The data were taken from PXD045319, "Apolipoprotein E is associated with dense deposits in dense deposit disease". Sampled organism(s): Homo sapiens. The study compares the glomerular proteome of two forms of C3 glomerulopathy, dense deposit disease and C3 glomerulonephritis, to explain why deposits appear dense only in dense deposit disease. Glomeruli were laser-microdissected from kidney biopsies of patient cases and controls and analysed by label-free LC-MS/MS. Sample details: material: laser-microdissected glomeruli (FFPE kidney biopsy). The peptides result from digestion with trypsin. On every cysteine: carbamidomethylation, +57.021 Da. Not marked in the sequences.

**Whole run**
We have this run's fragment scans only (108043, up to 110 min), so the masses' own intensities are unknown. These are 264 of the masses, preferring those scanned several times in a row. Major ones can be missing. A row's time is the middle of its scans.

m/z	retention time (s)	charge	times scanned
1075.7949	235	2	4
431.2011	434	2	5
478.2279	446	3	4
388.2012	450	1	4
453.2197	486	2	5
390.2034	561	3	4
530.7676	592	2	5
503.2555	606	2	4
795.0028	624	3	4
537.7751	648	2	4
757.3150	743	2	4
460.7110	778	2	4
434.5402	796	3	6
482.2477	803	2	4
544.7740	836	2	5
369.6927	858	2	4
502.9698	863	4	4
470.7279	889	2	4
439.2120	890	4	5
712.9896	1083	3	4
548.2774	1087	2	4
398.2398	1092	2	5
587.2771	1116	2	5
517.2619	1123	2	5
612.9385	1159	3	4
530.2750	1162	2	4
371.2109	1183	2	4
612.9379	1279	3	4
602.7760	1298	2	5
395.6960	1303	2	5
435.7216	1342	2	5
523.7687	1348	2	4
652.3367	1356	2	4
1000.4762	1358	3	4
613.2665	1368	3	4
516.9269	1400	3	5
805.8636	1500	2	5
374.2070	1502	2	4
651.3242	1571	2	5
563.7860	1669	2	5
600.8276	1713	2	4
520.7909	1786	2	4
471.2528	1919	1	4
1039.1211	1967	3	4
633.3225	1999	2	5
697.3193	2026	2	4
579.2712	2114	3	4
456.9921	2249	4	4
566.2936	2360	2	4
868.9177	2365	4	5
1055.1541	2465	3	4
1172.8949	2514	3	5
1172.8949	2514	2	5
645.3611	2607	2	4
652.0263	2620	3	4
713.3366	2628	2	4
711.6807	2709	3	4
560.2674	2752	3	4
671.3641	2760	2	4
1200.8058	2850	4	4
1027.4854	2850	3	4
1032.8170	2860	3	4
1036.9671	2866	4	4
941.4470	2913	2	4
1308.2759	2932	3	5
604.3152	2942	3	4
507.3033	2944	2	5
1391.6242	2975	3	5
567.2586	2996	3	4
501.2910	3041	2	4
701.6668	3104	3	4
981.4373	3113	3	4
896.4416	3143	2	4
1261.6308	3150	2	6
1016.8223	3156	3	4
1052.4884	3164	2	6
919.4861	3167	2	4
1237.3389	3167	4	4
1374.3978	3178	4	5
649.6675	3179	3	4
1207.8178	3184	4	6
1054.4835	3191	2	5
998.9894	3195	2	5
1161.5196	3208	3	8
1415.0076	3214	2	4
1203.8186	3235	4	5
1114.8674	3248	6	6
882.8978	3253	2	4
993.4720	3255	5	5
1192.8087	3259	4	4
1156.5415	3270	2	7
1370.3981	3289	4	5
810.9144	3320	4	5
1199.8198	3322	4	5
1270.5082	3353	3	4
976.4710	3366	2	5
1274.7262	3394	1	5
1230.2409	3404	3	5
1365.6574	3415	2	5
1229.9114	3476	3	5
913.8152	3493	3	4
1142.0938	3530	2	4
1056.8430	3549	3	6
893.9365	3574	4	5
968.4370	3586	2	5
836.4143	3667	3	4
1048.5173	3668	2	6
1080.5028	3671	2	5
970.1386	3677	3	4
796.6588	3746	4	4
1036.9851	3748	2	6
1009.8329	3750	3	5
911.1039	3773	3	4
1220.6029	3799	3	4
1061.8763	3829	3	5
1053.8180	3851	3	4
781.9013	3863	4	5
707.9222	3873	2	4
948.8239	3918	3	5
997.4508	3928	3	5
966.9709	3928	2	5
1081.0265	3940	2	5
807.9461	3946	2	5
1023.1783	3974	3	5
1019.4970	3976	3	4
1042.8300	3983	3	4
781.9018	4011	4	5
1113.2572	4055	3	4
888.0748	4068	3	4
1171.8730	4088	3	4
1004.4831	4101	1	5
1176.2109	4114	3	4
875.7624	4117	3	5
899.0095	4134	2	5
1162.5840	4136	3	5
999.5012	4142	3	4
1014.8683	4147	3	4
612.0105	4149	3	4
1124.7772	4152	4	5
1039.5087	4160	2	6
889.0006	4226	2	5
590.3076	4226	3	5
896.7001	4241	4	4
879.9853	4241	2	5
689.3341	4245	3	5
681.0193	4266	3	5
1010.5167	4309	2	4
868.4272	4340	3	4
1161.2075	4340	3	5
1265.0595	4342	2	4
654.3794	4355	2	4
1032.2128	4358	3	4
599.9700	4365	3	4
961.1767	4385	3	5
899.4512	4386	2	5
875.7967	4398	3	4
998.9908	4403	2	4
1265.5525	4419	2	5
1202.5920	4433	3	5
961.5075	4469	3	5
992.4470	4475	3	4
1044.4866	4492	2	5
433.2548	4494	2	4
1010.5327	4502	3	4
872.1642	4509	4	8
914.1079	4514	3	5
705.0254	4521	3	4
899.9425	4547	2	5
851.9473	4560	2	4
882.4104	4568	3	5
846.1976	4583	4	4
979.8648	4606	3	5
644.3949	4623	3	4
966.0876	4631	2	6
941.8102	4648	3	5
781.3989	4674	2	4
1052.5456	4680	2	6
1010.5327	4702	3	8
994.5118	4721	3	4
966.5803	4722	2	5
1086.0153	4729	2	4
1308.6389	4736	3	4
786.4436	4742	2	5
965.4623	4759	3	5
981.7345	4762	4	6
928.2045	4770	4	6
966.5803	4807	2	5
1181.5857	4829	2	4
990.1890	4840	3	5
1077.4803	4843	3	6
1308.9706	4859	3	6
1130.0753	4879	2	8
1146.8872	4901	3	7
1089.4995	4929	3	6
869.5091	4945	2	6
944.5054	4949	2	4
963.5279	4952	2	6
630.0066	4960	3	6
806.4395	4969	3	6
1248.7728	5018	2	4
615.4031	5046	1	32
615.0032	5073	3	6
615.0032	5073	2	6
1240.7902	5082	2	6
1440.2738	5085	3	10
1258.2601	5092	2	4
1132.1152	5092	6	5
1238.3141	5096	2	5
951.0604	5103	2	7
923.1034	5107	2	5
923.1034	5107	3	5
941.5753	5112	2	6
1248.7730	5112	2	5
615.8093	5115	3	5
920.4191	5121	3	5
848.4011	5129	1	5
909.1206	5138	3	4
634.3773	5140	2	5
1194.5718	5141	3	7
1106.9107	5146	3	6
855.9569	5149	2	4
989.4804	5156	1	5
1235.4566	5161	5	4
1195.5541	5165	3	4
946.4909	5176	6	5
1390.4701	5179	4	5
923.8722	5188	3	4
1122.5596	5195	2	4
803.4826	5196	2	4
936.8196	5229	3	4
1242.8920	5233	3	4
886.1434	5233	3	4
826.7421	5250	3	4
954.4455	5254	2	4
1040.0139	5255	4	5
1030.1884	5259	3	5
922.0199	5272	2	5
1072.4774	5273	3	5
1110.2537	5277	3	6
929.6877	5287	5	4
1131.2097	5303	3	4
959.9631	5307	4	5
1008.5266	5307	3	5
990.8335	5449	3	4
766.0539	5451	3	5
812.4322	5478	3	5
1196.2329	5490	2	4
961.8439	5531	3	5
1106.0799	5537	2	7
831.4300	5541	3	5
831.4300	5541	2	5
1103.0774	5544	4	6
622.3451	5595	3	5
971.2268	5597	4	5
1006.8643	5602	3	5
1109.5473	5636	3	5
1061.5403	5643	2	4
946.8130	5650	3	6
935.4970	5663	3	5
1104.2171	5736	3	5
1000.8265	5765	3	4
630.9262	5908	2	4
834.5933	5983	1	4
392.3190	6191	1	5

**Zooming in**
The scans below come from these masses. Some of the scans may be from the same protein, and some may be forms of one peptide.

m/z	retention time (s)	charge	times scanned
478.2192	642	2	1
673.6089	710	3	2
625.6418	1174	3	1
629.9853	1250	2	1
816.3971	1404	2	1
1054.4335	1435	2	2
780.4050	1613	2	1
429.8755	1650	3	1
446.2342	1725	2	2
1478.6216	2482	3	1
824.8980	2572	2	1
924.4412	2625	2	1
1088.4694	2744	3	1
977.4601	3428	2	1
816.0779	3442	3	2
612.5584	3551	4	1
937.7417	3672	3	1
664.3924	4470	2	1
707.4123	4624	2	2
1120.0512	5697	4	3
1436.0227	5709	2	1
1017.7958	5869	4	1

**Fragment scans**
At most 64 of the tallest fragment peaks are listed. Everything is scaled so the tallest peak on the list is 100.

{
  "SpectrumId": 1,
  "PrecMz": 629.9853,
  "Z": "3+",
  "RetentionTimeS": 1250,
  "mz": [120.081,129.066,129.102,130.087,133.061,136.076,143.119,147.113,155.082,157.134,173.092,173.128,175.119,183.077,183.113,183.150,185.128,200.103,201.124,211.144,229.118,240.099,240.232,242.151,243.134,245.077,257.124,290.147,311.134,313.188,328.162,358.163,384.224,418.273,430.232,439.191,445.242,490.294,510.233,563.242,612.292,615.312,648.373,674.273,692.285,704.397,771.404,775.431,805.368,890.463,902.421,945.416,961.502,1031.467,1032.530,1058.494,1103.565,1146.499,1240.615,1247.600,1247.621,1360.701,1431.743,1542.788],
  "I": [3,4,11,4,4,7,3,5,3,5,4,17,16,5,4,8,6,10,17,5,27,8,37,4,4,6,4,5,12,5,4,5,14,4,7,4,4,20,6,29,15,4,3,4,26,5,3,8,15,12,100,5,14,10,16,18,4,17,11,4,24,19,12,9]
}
Peak annotations:
* 147.113 = y1
* 704.397 = y6
* 775.431 = y7
* 890.463 = y8
* 961.502 = y9
* 1032.530 = y10
* 1103.565 = y11
* 1247.621 = y13
* 1360.701 = y14
* 1431.743 = y15
* 129.102 = y1-H2O
* 130.087 = y1-NH3
* 615.312 = y13-H2O^2+
* 1542.788 = y16-NH3
* 771.404 = y16-H2O^2+
* 183.077 = b2-H2O
* 311.134 = b3-H2O
* 439.191 = b4-H2O
* 510.233 = b5-H2O
* 173.092 = a2
* 242.151 = int(ALG)
* 313.188 = int(QAL)
* 328.162 = int(AQQ)
Peptide matches:
1) EAQQALGSAAADATEAK[Methyl]NK | medium, 65%
2) EAQQALGSAAADATE[Methyl]AKNK | very low, 20%
The doubt is over which residue is modified.
Source protein: Laminin subunit gamma-1 (LAMC1, P11047)

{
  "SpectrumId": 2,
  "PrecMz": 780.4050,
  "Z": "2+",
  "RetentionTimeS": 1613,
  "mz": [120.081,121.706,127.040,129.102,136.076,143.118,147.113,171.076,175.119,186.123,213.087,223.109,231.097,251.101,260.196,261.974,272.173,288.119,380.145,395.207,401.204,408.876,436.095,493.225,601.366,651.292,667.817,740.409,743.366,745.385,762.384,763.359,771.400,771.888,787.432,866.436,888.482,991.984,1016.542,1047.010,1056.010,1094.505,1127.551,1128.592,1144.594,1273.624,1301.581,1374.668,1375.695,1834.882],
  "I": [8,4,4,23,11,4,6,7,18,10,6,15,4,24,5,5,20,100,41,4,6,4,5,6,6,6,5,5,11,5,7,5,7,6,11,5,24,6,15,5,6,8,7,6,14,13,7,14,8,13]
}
Peak annotations:
* 175.119 = y1
* 601.366 = y5
* 787.432 = y7
* 888.482 = y8
* 1016.542 = y9
* 1144.594 = y10
* 1273.624 = y11
* 1374.668 = y12
* 186.123 = b2
* 1127.551 = y10-NH3
* 743.366 = y13-NH3^2+
* 771.400 = prec-H2O^2+
* 771.888 = prec-NH3^2+
* 288.119 = int(TAD)
Peptide matches:
1) GKTEQQTADQ[Deamidated]LLAR | fairly high, 95%
Source protein: Laminin subunit gamma-1 (LAMC1, P11047)

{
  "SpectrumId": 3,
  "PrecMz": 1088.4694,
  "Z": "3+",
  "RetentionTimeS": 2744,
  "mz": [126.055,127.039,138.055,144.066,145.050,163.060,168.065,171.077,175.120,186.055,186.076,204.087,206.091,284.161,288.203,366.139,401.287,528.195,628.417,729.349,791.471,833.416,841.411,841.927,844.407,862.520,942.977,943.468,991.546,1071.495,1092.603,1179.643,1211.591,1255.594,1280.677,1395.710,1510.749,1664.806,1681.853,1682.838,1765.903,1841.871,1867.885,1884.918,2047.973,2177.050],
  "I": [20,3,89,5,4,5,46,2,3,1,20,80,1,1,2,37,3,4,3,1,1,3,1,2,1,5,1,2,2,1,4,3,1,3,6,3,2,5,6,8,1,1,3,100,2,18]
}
Peak annotations:
* 175.120 = y1
* 288.203 = y2
* 401.287 = y3
* 628.417 = y5
* 791.471 = y6
* 862.520 = y7
* 991.546 = y8
* 1092.603 = y9
* 1179.643 = y10
* 1280.677 = y11
* 1395.710 = y12
* 138.055 = ox HexNAc fragment
* 144.066 = ox HexNAc fragment
* 168.065 = ox HexNAc-2H2O
* 186.076 = ox HexNAc-H2O
* 204.087 = ox HexNAc
* 366.139 = ox HexHexNAc
* 528.195 = ox Hex2HexNAc
* 841.411 = Y0^2+
* 942.977 = Y1^2+
* 1681.853 = Y0
* 1884.918 = Y1
Peptide matches:
1) TAN[Glycan:HexNAc3Hex6]DTSTEAYNLLLR | fairly high, 90%
Source protein: Laminin subunit gamma-1 (LAMC1, P11047)

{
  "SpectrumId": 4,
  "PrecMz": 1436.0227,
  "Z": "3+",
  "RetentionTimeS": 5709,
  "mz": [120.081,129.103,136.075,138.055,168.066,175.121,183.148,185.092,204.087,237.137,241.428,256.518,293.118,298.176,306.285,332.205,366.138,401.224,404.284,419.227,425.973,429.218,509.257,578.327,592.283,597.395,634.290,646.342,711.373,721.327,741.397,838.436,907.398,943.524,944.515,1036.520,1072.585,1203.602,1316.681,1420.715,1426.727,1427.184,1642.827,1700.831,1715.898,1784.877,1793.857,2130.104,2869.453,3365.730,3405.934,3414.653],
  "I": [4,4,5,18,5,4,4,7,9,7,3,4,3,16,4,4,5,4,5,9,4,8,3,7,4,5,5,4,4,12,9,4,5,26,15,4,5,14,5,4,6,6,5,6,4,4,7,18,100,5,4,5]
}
Peak annotations:
* 419.227 = y4
* 646.342 = y6
* 943.524 = y9
* 1203.602 = y11
* 1316.681 = y12
* 1642.827 = y14
* 185.092 = b2
* 298.176 = b3
* 429.218 = b4
* 592.283 = b5
* 721.327 = b6
* 907.398 = b7
* 129.103 = y1-H2O
* 401.224 = a4
* 634.290 = int(PLMYE)
* 136.075 = Imm-Y
Peptide matches:
1) SPLMYEWYQEYYVGAAHGLAGIYYYLMQ[Deamidated]PSLQVSQGK as its M+1 isotope | fairly high, 85%
Source protein: Glutathione S-transferase LANCL1 (LANCL1, O43813)

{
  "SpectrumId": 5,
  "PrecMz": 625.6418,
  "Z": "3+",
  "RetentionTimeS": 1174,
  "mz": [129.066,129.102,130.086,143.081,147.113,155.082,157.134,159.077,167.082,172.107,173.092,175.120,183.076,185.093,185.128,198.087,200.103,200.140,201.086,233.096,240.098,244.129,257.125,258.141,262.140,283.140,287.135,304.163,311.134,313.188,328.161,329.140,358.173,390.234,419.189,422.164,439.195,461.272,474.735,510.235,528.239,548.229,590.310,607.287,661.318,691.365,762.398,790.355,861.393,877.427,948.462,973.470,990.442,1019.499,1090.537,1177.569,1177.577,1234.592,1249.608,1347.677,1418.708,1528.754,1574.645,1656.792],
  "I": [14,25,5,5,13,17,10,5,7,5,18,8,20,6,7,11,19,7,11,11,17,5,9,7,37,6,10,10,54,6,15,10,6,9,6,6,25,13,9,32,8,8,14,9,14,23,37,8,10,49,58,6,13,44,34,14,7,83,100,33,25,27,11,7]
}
Peak annotations:
* 147.113 = y1
* 262.140 = y2
* 390.234 = y3
* 461.272 = y4
* 590.310 = y5
* 691.365 = y6
* 762.398 = y7
* 877.427 = y8
* 948.462 = y9
* 474.735 = y9^2+
* 1019.499 = y10
* 1090.537 = y11
* 1177.569 = y12
* 1234.592 = y13
* 1347.677 = y14
* 1418.708 = y15
* 201.086 = b2
* 528.239 = b5
* 129.102 = y1-H2O
* 130.086 = y1-NH3
* 244.129 = y2-H2O
* 1528.754 = y16-H2O
* 183.076 = b2-H2O
* 311.134 = b3-H2O
* 439.195 = b4-H2O
* 510.235 = b5-H2O
* 173.092 = a2
* 143.081 = int(AA)
* 157.134 = int(AL-CO)
* 159.077 = int(SA)
* 172.107 = int(AQ-CO)
* 185.128 = int(AL)
* 200.103 = int(AQ)
* 200.140 = int(AK)
* 257.125 = int(QQ)
* 287.135 = int(GSAA)
* 313.188 = int(QAL)
* 328.161 = int(AQQ)
Peptide matches:
1) EAQQALGSAAADATEAKN[Deamidated]K | high, 99%
Source protein: Laminin subunit gamma-1 (LAMC1, P11047)

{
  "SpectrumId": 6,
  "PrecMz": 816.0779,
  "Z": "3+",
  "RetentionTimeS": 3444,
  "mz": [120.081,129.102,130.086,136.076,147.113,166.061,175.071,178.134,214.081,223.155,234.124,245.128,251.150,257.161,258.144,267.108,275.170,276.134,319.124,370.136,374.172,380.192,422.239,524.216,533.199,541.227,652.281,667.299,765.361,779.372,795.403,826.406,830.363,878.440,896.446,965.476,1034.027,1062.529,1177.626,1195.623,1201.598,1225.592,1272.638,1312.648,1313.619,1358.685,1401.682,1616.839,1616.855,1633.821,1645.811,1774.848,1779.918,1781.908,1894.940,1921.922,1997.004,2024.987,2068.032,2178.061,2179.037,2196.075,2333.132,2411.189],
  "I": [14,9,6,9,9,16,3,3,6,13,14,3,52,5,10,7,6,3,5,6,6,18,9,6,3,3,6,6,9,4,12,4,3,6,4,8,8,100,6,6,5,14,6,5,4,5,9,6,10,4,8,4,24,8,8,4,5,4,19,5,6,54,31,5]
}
Peak annotations:
* 147.113 = y1
* 275.170 = y2
* 422.239 = y3
* 795.403 = y6
* 896.446 = y7
* 1177.626 = y10
* 1616.855 = y13
* 1779.918 = y14
* 1894.940 = y15
* 1034.027 = y17^2+
* 2196.075 = y18
* 2333.132 = y19
* 251.150 = b2
* 380.192 = b3
* 667.299 = b6
* 830.363 = b7
* 826.406 = b14^2+
* 2024.987 = b17
* 129.102 = y1-H2O
* 130.086 = y1-NH3
* 257.161 = y2-H2O
* 258.144 = y2-NH3
* 878.440 = y7-H2O
* 2178.061 = y18-H2O
* 2179.037 = y18-NH3
* 1633.821 = b14-H2O
* 223.155 = a2
* 245.128 = int(PF)
* 267.108 = int(HE)
* 276.134 = int(FQ)
* 374.172 = int(PFE)
* 120.081 = Imm-F
* 136.076 = Imm-Y
Peptide matches:
1) LHEATDYPWRPALTPFEFQK | high, 99%
Source protein: Laminin subunit gamma-1 (LAMC1, P11047)

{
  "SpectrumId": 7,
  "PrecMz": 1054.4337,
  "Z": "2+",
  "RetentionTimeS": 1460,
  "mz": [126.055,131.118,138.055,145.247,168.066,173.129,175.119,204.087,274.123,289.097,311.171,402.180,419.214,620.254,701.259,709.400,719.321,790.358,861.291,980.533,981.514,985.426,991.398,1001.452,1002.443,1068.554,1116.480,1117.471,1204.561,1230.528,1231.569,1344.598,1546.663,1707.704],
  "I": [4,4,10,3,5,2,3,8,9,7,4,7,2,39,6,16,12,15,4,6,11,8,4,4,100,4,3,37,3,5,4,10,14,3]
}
Peak annotations:
* 175.119 = y1
* 620.254 = y5
* 719.321 = y6
* 790.358 = y7
* 1002.443 = y9
* 1117.471 = y10
* 1344.598 = y12
* 1546.663 = y14
* 274.123 = b2
* 402.180 = b3
* 991.398 = b8
* 985.426 = y9-NH3
* 861.291 = b7-NH3
* 289.097 = int(CQ)
Peptide matches:
1) LCQCSDNIDPN[Deamidated]AVGNCNR | high, 98%
Source protein: Laminin subunit gamma-1 (LAMC1, P11047)

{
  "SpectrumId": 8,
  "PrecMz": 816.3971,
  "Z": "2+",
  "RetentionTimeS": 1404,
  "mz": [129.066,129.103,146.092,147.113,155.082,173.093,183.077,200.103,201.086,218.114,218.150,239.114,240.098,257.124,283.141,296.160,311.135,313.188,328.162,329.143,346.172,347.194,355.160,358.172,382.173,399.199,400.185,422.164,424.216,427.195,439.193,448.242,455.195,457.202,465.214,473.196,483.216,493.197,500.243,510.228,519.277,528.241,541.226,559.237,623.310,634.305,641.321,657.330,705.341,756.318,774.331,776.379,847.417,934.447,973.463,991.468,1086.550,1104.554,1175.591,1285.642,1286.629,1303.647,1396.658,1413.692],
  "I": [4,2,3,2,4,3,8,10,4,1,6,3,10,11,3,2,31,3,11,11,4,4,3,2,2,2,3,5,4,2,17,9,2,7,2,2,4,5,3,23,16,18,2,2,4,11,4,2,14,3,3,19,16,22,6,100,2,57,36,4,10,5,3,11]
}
Relative to scan 5, this peptide measures about 243.12 Da lighter. Shared peaks include scan 5's b2, b5 and y1. Shifted by that mass: scan 5's y4 to 218.150 (y2 here), y5 to 347.194 (y3 here), y6 to 448.242 (y4 here), y7 to 519.277 (y5 here), y8 to 634.305 (y6 here).
Peak annotations:
* 147.113 = y1
* 218.150 = y2
* 347.194 = y3
* 448.242 = y4
* 519.277 = y5
* 634.305 = y6
* 705.341 = y7
* 776.379 = y8
* 847.417 = y9
* 934.447 = y10
* 991.468 = y11
* 1104.554 = y12
* 1175.591 = y13
* 1303.647 = y14
* 201.086 = b2
* 329.143 = b3
* 457.202 = b4
* 528.241 = b5
* 641.321 = b6
* 129.103 = y1-H2O
* 973.463 = y11-H2O
* 1086.550 = y12-H2O
* 1285.642 = y14-H2O
* 1286.629 = y14-NH3
* 1413.692 = y15-H2O
* 183.077 = b2-H2O
* 311.135 = b3-H2O
* 439.193 = b4-H2O
* 510.228 = b5-H2O
* 623.310 = b6-H2O
* 173.093 = a2
* 500.243 = a5
* 200.103 = int(AQ)
* 257.124 = int(QQ)
* 313.188 = int(QAL)
* 328.162 = int(AQQ)
* 399.199 = int(AQQA)
Peptide matches:
1) EAQQALGSAAADATEAK | high, 99%
Source protein: Laminin subunit gamma-1 (LAMC1, P11047)

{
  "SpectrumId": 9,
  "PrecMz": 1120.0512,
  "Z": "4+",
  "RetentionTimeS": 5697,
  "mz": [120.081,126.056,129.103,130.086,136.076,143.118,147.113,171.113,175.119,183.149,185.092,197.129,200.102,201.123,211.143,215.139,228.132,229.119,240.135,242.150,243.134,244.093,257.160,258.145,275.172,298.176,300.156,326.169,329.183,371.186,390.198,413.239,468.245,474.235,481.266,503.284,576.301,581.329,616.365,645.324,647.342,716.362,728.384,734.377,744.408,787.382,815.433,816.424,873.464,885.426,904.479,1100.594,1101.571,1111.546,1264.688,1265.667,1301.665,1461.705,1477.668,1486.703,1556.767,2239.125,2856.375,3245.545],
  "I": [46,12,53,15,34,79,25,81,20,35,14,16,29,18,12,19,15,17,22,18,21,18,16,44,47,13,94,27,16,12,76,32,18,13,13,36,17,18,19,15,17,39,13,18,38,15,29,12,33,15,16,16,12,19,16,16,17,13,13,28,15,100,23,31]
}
Peak annotations:
* 147.113 = y1
* 275.172 = y2
* 390.198 = y3
* 503.284 = y4
* 616.365 = y5
* 873.464 = y7
* 1101.571 = y9
* 1301.665 = y11
* 3245.545 = y28
* 171.113 = b2
* 300.156 = b3
* 413.239 = b4
* 576.301 = b5
* 647.342 = b6
* 734.377 = b7
* 904.479 = b9
* 129.103 = y1-H2O
* 130.086 = y1-NH3
* 257.160 = y2-H2O
* 258.145 = y2-NH3
* 2856.375 = y25-CH4SO
* 716.362 = b7-H2O
* 815.433 = b8-H2O
* 143.118 = a2
* 183.149 = int(PL-CO)
* 185.092 = int(SP)
* 197.129 = int(TL-H2O)
* 200.102 = int(AQ)
* 201.123 = int(LS)
* 211.143 = int(PL)
* 215.139 = int(TL)
* 229.119 = int(VE)
* 242.150 = int(QL)
* 243.134 = int(EI)
* 244.093 = int(EN)
* 298.176 = int(LSP)
* 326.169 = int(PLD)
* 329.183 = int(QLS)
* 136.076 = Imm-Y
Peptide matches:
1) AVEIYASVAQLSPLDSETLENEANNIKM[Oxidation]EAEN[Deamidated]LEQLIDQK | low, 45%
2) AVEIYASVAQLSP[Oxidation]LDSETLENEANNIKMEAEN[Deamidated]LEQLIDQK | very low, 10%
3) AVEIYASVAQLSPLDSETLEN[Deamidated]EANNIKM[Oxidation]EAENLEQLIDQK | very low, 5%
4) AVEIYASVAQLSPLDSETLENEANN[Deamidated]IKM[Oxidation]EAENLEQLIDQK | very low, 5%
The doubt is over which residue is modified.
Source protein: Laminin subunit gamma-1 (LAMC1, P11047), if the peptide is right

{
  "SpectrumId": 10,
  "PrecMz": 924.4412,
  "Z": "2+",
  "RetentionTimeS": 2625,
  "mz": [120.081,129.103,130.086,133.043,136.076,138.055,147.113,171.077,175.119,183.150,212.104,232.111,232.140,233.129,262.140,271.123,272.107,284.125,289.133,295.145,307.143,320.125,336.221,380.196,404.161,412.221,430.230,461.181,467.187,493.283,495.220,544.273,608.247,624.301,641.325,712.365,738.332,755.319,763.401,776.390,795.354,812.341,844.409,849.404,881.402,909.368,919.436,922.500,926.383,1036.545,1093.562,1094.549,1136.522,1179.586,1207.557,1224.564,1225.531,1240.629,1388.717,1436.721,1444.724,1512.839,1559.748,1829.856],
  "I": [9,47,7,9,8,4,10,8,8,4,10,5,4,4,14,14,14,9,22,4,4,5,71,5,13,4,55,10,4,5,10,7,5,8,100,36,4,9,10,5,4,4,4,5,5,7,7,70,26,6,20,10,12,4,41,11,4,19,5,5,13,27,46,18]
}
Peak annotations:
* 147.113 = y1
* 262.140 = y2
* 430.230 = y4
* 544.273 = y5
* 641.325 = y6
* 712.365 = y7
* 922.500 = y9
* 1036.545 = y10
* 1093.562 = y11
* 1240.629 = y12
* 1444.724 = y14
* 1559.748 = y15
* 289.133 = b2
* 404.161 = b3
* 461.181 = b4
* 608.247 = b5
* 755.319 = b6
* 812.341 = b7
* 926.383 = b8
* 1136.522 = b10
* 1207.557 = b11
* 129.103 = y1-H2O
* 130.086 = y1-NH3
* 412.221 = y4-H2O
* 624.301 = y6-NH3
* 271.123 = b2-H2O
* 272.107 = b2-NH3
* 133.043 = a1
* 212.104 = int(NP)
* 284.125 = int(PAD)
* 295.145 = int(FF)
* 320.125 = int(DGF)
* 380.196 = int(APNP)
* 495.220 = int(PNPAD)
* 120.081 = Imm-F
Peptide matches:
1) CKDGFFGNPLAPNPADK | high, 99%
Source protein: Laminin subunit gamma-1 (LAMC1, P11047)

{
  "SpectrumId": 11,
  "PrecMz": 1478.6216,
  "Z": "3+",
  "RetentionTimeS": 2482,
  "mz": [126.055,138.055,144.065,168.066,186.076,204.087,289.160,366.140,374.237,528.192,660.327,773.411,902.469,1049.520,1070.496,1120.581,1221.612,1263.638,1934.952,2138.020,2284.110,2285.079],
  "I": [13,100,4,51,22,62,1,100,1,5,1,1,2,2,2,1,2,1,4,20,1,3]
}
Peak annotations:
* 289.160 = y2
* 660.327 = y5
* 773.411 = y6
* 1049.520 = y8
* 1221.612 = y10
* 138.055 = ox HexNAc fragment
* 144.065 = ox HexNAc fragment
* 168.066 = ox HexNAc-2H2O
* 186.076 = ox HexNAc-H2O
* 204.087 = ox HexNAc
* 366.140 = ox HexHexNAc
* 528.192 = ox Hex2HexNAc
* 1934.952 = Y0
* 2138.020 = Y1
Peptide matches:
1) TLAGEN[Glycan:HexNAc6Hex7Fuc1]QTAFEIEELNR | fairly high, 90%
Source protein: Laminin subunit gamma-1 (LAMC1, P11047)

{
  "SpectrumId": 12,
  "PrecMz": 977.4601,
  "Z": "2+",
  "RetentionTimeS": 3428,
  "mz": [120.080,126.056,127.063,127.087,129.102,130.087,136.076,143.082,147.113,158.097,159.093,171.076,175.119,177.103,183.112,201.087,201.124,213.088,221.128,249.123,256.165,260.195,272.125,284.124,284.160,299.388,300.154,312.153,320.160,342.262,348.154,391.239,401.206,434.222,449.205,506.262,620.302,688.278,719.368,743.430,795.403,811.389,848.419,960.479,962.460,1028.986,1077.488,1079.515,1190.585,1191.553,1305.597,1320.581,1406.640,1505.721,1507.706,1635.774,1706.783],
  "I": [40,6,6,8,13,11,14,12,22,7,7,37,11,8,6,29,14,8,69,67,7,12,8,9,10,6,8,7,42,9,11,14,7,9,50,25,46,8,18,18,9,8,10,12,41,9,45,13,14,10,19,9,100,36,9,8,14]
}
Peak annotations:
* 147.113 = y1
* 260.195 = y2
* 391.239 = y3
* 506.262 = y4
* 620.302 = y5
* 719.368 = y6
* 848.419 = y7
* 962.460 = y8
* 1077.488 = y9
* 1190.585 = y10
* 1305.597 = y11
* 1406.640 = y12
* 1505.721 = y13
* 249.123 = b2
* 320.160 = b3
* 449.205 = b4
* 129.102 = y1-H2O
* 130.087 = y1-NH3
* 221.128 = a2
* 183.112 = int(VT-H2O)
* 201.087 = int(AE)
* 201.124 = int(VT)
* 300.154 = int(AEV)
* 348.154 = int(FAE)
* 401.206 = int(AEVT)
* 120.080 = Imm-F
Peptide matches:
1) TFAEVTDLDNEVNN[Deamidated]MLK | high, 98%
Source protein: Laminin subunit gamma-1 (LAMC1, P11047)

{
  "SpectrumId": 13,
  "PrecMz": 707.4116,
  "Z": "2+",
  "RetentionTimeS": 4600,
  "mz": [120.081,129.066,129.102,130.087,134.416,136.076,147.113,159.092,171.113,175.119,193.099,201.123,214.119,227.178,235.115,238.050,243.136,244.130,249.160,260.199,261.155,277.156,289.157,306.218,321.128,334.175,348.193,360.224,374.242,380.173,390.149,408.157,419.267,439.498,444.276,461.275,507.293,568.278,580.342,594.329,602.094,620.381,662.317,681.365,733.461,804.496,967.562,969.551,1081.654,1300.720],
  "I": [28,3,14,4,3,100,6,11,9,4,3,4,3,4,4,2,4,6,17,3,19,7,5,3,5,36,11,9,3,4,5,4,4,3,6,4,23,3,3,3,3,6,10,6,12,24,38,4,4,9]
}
Peak annotations:
* 147.113 = y1
* 261.155 = y2
* 360.224 = y3
* 507.293 = y4
* 620.381 = y5
* 733.461 = y6
* 804.496 = y7
* 967.562 = y8
* 1300.720 = y11
* 171.113 = b2
* 334.175 = b3
* 681.365 = b6
* 129.102 = y1-H2O
* 130.087 = y1-NH3
* 244.130 = y2-NH3
* 214.119 = int(VN)
* 227.178 = int(LL)
* 249.160 = int(YI-CO)
* 277.156 = int(YI)
* 348.193 = int(IYA)
* 374.242 = int(LLF)
* 461.275 = int(IYAL)
* 120.081 = Imm-F
* 136.076 = Imm-Y
Peptide matches:
1) IGYIYALLFVNK | high, 99%
Source protein: Glutathione S-transferase LANCL1 (LANCL1, O43813)

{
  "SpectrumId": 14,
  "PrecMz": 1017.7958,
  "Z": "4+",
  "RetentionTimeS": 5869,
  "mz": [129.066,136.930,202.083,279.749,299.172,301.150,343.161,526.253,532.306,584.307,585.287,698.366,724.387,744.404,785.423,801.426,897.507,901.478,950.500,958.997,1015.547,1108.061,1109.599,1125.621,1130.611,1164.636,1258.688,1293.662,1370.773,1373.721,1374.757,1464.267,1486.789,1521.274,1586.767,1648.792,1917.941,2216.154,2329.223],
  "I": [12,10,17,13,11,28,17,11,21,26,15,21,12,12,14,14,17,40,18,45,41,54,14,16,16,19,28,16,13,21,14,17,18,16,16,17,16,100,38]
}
Peak annotations:
* 532.306 = y5
* 1130.611 = y10
* 1258.688 = y11
* 1373.721 = y12
* 1486.789 = y13
* 801.426 = y14^2+
* 901.478 = y16^2+
* 958.997 = y17^2+
* 1015.547 = y18^2+
* 1108.061 = y20^2+
* 1164.636 = y21^2+
* 202.083 = b2
* 301.150 = b3
* 1370.773 = b13
* 584.307 = b6-H2O
* 585.287 = b6-NH3
* 698.366 = b7-NH3
* 897.507 = b9-H2O
* 1125.621 = b11-NH3
* 299.172 = int(QLG)
* 343.161 = int(IND)
Peptide matches:
1) NSVTSLLSIINDLLEQLGQLDTVDLN[Deamidated]KLNEIEGTLNK | fairly high, 85%
Source protein: Laminin subunit gamma-1 (LAMC1, P11047)

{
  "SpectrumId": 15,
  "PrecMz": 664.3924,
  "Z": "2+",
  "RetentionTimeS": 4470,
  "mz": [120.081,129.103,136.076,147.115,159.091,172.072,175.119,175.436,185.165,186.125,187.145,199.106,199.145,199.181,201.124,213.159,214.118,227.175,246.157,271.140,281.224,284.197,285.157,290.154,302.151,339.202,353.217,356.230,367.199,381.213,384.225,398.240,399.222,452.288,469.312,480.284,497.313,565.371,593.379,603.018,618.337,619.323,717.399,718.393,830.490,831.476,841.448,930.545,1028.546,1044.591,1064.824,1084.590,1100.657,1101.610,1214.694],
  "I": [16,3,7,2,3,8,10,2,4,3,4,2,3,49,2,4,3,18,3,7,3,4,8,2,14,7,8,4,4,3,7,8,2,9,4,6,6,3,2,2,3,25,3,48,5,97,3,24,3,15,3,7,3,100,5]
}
Peak annotations: none made
Peptide matches: not identified

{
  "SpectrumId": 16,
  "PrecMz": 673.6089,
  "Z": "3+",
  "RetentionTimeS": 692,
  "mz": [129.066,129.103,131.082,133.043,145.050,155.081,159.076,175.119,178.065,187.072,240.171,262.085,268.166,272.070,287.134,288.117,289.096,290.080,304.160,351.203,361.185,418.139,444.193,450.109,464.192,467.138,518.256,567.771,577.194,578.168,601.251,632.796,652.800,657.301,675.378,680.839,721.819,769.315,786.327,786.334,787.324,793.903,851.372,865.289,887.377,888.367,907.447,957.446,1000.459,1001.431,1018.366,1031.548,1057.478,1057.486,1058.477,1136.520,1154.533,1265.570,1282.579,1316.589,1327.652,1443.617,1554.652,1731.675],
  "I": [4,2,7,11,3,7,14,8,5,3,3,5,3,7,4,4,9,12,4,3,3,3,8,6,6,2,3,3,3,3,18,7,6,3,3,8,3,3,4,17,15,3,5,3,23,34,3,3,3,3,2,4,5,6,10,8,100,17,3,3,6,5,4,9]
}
Peak annotations:
* 175.119 = y1
* 304.160 = y2
* 464.192 = y3
* 601.251 = y4
* 786.334 = y6
* 887.377 = y7
* 444.193 = y7^2+
* 1000.459 = y8
* 1057.486 = y9
* 1154.533 = y10
* 1282.579 = y11
* 721.819 = y12^2+
* 1731.675 = y14
* 159.076 = b2
* 288.117 = b3
* 577.194 = b5
* 865.289 = b7
* 287.134 = y2-NH3
* 769.315 = y6-NH3
* 1136.520 = y10-H2O
* 1265.570 = y11-NH3
* 632.796 = y11-H2O^2+
* 1554.652 = y13-NH3
* 131.082 = a2
* 155.081 = int(PG)
* 187.072 = int(GQ[Deamidated])
* 262.085 = int(Q[Deamidated]C-CO)
* 268.166 = int(PGI)
* 289.096 = int(CQ)
* 290.080 = int(Q[Deamidated]C)
* 418.139 = int(ECQ)
* 450.109 = int(CEC)
* 578.168 = int(CECQ)
* 133.043 = Imm-C(cam)
Peptide matches:
1) TGQ[Deamidated]CECQPGITGQHCER | high, 98%
Source protein: Laminin subunit gamma-1 (LAMC1, P11047)

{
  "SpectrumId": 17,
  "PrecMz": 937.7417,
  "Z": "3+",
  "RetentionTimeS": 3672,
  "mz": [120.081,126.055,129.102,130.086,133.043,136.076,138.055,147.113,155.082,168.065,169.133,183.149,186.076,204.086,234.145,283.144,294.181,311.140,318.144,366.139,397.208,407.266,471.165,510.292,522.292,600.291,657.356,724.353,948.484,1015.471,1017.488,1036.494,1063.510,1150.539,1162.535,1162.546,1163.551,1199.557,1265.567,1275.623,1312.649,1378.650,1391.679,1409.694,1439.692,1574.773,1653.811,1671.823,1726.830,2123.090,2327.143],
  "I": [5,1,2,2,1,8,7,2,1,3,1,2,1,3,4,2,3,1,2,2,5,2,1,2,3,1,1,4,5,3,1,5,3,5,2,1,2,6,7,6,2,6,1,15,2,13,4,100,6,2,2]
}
Peak annotations:
* 1036.494 = y9
* 1199.557 = y10
* 600.291 = y10^2+
* 1312.649 = y11
* 1409.694 = y12
* 1726.830 = y15
* 311.140 = b2
* 471.165 = b3
* 1391.679 = y12-H2O
* 283.144 = a2
* 318.144 = int(PGY)
* 120.081 = Imm-F
* 133.043 = Imm-C(cam)
* 136.076 = Imm-Y
Peptide matches:
1) YFCCGSYFPGYPIYGTNFHGTFR | fairly high, 90%
Source protein: Keratin-associated protein 7-1 (KRTAP7-1, Q8IUC3) (or a close relative), a common contaminant

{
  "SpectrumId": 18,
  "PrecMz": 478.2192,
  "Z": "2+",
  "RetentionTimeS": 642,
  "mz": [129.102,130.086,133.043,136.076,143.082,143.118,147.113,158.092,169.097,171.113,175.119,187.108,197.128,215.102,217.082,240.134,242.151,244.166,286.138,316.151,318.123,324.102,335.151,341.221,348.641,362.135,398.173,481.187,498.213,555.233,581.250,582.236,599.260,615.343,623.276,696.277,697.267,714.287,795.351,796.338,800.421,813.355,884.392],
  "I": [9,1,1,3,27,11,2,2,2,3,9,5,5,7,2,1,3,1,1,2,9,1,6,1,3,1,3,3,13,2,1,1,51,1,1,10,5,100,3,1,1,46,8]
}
Peak annotations:
* 175.119 = y1
* 335.151 = y2
* 498.213 = y3
* 599.260 = y4
* 714.287 = y5
* 813.355 = y6
* 884.392 = y7
* 143.082 = b2
* 242.151 = b3
* 158.092 = y1-NH3
* 318.123 = y2-NH3
* 481.187 = y3-NH3
* 581.250 = y4-H2O
* 582.236 = y4-NH3
* 696.277 = y5-H2O
* 697.267 = y5-NH3
* 348.641 = y5-H2O^2+
* 795.351 = y6-H2O
* 398.173 = y6-H2O^2+
* 143.118 = int(AV-CO)
* 171.113 = int(AV)
* 187.108 = int(VD-CO)
* 215.102 = int(VD)
* 217.082 = int(DT)
* 286.138 = int(AVD)
* 316.151 = int(VDT)
* 324.102 = int(YC)
* 133.043 = Imm-C(cam)
* 136.076 = Imm-Y
Peptide matches:
1) AAVDTYCR | high, 99%
Source protein: HLA class II histocompatibility antigen, DRB1 beta chain (HLA-DRB1, P01911) (or a close relative)

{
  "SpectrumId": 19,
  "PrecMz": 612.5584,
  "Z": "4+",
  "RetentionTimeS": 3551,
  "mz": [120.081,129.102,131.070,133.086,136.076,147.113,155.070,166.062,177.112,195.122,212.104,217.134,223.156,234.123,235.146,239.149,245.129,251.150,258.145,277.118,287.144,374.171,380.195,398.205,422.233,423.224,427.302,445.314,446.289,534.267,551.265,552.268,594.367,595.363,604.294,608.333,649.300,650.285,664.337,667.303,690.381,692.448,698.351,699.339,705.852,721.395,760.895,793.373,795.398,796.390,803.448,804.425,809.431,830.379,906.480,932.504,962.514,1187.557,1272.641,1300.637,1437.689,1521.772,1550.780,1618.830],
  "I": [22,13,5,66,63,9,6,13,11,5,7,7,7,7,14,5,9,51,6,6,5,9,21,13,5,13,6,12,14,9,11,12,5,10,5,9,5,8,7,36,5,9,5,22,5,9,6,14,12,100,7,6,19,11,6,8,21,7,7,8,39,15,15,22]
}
Compared with scan 6, the neutral mass is about 0.99 Da heavier. The peaks in common include scan 6's b2, b3, b6, b7 and y1. Moved by the same mass: scan 6's y3 to 423.224, y6 to 796.390.
Peak annotations:
* 147.113 = y1
* 423.224 = y3
* 699.339 = y5
* 796.390 = y6
* 760.895 = y12^2+
* 809.431 = y13^2+
* 251.150 = b2
* 380.195 = b3
* 552.268 = b5
* 667.303 = b6
* 830.379 = b7
* 1437.689 = b12
* 1550.780 = b13
* 129.102 = y1-H2O
* 258.145 = y2-H2O
* 534.267 = b5-H2O
* 649.300 = b6-H2O
* 223.156 = a2
* 217.134 = int(PF-CO)
* 245.129 = int(PF)
* 277.118 = int(FE)
* 374.171 = int(PFE)
* 608.333 = int(PWRPA)
* 650.285 = int(PFEFQ[Deamidated])
* 120.081 = Imm-F
* 136.076 = Imm-Y
Peptide matches:
1) LHEATDYPWRPALTPFEFQ[Deamidated]K | high, 98%
Source protein: Laminin subunit gamma-1 (LAMC1, P11047)

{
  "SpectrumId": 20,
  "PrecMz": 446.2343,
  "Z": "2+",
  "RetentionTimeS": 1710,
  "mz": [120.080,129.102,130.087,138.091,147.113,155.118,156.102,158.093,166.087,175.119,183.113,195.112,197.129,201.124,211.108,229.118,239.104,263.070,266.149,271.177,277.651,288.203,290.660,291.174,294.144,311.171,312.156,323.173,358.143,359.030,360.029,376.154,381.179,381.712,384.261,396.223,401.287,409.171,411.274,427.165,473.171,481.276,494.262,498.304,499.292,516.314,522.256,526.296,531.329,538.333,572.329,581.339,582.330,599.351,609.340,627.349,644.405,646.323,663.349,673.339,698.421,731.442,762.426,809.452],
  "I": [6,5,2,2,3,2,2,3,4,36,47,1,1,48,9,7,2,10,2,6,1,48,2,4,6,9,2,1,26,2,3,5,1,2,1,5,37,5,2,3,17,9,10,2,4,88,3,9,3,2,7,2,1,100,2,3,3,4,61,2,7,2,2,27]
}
Peak annotations:
* 175.119 = y1
* 288.203 = y2
* 401.287 = y3
* 516.314 = y4
* 663.349 = y5
* 381.712 = y6^2+
* 229.118 = b2
* 376.154 = b3
* 158.093 = y1-NH3
* 271.177 = y2-NH3
* 384.261 = y3-NH3
* 498.304 = y4-H2O
* 499.292 = y4-NH3
* 599.351 = y5-CH4SO
* 646.323 = y5-NH3
* 323.173 = y5-H2O^2+
* 698.421 = y6-CH4SO
* 211.108 = b2-H2O
* 312.156 = b3-CH4SO
* 358.143 = b3-H2O
* 473.171 = b4-H2O
* 201.124 = a2
* 263.070 = int(M[Oxidation]D)
Peptide matches:
1) EVM[Oxidation]DLLR | high, 99%
Source protein: Laminin subunit gamma-1 (LAMC1, P11047)

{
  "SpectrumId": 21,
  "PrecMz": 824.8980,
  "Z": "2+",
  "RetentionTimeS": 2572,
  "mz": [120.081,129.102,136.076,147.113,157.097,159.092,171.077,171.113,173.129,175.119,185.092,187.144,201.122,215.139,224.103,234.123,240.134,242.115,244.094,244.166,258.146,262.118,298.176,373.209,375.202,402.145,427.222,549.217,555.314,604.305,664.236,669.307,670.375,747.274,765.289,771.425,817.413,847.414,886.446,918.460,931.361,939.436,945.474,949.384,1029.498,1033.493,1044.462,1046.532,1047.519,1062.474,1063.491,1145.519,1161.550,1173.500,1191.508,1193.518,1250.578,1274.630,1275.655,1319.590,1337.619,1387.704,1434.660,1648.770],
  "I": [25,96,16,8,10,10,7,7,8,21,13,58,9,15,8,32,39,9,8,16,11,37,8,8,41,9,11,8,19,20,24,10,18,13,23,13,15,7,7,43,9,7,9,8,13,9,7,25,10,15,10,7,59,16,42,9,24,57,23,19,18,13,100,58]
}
Peak annotations:
* 244.166 = y2
* 373.209 = y3
* 670.375 = y6
* 771.425 = y7
* 886.446 = y8
* 1250.578 = y11
* 669.307 = y12^2+
* 1434.660 = y13
* 215.139 = b2
* 555.314 = y5-H2O
* 1319.590 = y12-H2O
* 187.144 = a2
* 224.103 = int(PSG-H2O)
* 242.115 = int(PSG)
* 298.176 = int(LPS)
* 402.145 = int(PSGC)
* 427.222 = int(PSIE)
* 549.217 = int(PSGCF)
* 664.236 = int(PSGCFN[Deamidated])
* 120.081 = Imm-F
Peptide matches:
1) TLPSGCFN[Deamidated]TPSIEKP | high, 98%
Source protein: Laminin subunit gamma-1 (LAMC1, P11047)

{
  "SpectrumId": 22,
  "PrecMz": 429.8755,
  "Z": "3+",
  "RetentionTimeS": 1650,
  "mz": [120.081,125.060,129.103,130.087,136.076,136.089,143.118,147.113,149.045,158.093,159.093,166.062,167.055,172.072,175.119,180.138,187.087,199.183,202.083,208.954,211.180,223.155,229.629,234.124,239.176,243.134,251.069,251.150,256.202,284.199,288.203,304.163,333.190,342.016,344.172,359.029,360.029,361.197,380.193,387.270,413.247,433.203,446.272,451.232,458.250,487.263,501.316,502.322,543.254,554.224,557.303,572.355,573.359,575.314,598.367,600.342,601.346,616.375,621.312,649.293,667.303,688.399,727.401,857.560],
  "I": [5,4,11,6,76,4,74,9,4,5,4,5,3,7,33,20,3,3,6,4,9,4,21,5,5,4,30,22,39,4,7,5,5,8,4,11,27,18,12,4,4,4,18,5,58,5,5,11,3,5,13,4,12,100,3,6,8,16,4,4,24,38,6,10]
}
Against scan 6, the neutral mass is about 1158.61 Da lighter. Recurring here: that scan's b2, b3 and b6. Moved by the same mass: that scan's y13 to 458.250 (y3 here), y14 to 621.312 (y4 here).
Peak annotations:
* 175.119 = y1
* 361.197 = y2
* 458.250 = y3
* 229.629 = y3^2+
* 621.312 = y4
* 251.150 = b2
* 380.193 = b3
* 451.232 = b4
* 667.303 = b6
* 158.093 = y1-NH3
* 344.172 = y2-NH3
* 649.293 = b6-H2O
* 223.155 = a2
* 136.076 = Imm-Y
* 159.093 = Imm-W
Peptide matches:
1) LHEATDYPWR | high, 99%
Source protein: Laminin subunit gamma-1 (LAMC1, P11047)

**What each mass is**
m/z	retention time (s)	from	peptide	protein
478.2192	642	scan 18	AAVDTYCR	HLA-DRB1 (or a close relative)
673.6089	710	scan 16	TGQ[Deamidated]CECQPGITGQHCER	LAMC1
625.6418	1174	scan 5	EAQQALGSAAADATEAKN[Deamidated]K	LAMC1
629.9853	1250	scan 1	EAQQALGSAAADATEAK[Methyl]NK (site uncertain)	LAMC1
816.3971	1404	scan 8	EAQQALGSAAADATEAK	LAMC1
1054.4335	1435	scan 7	LCQCSDNIDPN[Deamidated]AVGNCNR	LAMC1
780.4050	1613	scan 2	GKTEQQTADQ[Deamidated]LLAR	LAMC1
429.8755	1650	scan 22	LHEATDYPWR	LAMC1
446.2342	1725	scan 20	EVM[Oxidation]DLLR	LAMC1
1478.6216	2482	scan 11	TLAGEN[Glycan:HexNAc6Hex7Fuc1]QTAFEIEELNR	LAMC1
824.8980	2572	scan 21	TLPSGCFN[Deamidated]TPSIEKP	LAMC1
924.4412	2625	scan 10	CKDGFFGNPLAPNPADK	LAMC1
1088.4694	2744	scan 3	TAN[Glycan:HexNAc3Hex6]DTSTEAYNLLLR	LAMC1
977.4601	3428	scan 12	TFAEVTDLDNEVNN[Deamidated]MLK	LAMC1
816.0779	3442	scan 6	LHEATDYPWRPALTPFEFQK	LAMC1
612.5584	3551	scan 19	LHEATDYPWRPALTPFEFQ[Deamidated]K	LAMC1
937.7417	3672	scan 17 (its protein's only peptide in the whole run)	YFCCGSYFPGYPIYGTNFHGTFR	KRTAP7-1 (or a close relative), a contaminant (rests on one peptide)
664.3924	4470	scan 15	not assigned	-
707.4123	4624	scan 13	IGYIYALLFVNK	LANCL1
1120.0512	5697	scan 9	AVEIYASVAQLSPLDSETLENEANNIKM[Oxidation]EAEN[Deamidated]LEQLIDQK (only a guess)	LAMC1, if the peptide is right
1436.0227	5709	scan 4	SPLMYEWYQEYYVGAAHGLAGIYYYLMQ[Deamidated]PSLQVSQGK as its M+1 isotope	LANCL1
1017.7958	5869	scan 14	NSVTSLLSIINDLLEQLGQLDTVDLN[Deamidated]KLNEIEGTLNK	LAMC1

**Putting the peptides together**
- Scans 1, 2, 3, 5, 6, 7, 8, 10, 11, 12, 14, 16, 19, 20, 21 and 22: 14 peptides of Laminin subunit gamma-1 (LAMC1, P11047). These scans cover residues 627-646, 827-844, 864-880, 951-967, 1081-1087, 1203-1234, 1328-1341, 1407-1425, 1450-1466, 1508-1544 and 1595-1609 of its 1609 residues. Scan 9 may belong here too.
- Scans 4 and 13: 2 peptides of Glutathione S-transferase LANCL1 (LANCL1, O43813). These scans cover residues 156-167 and 203-239 of its 399 residues.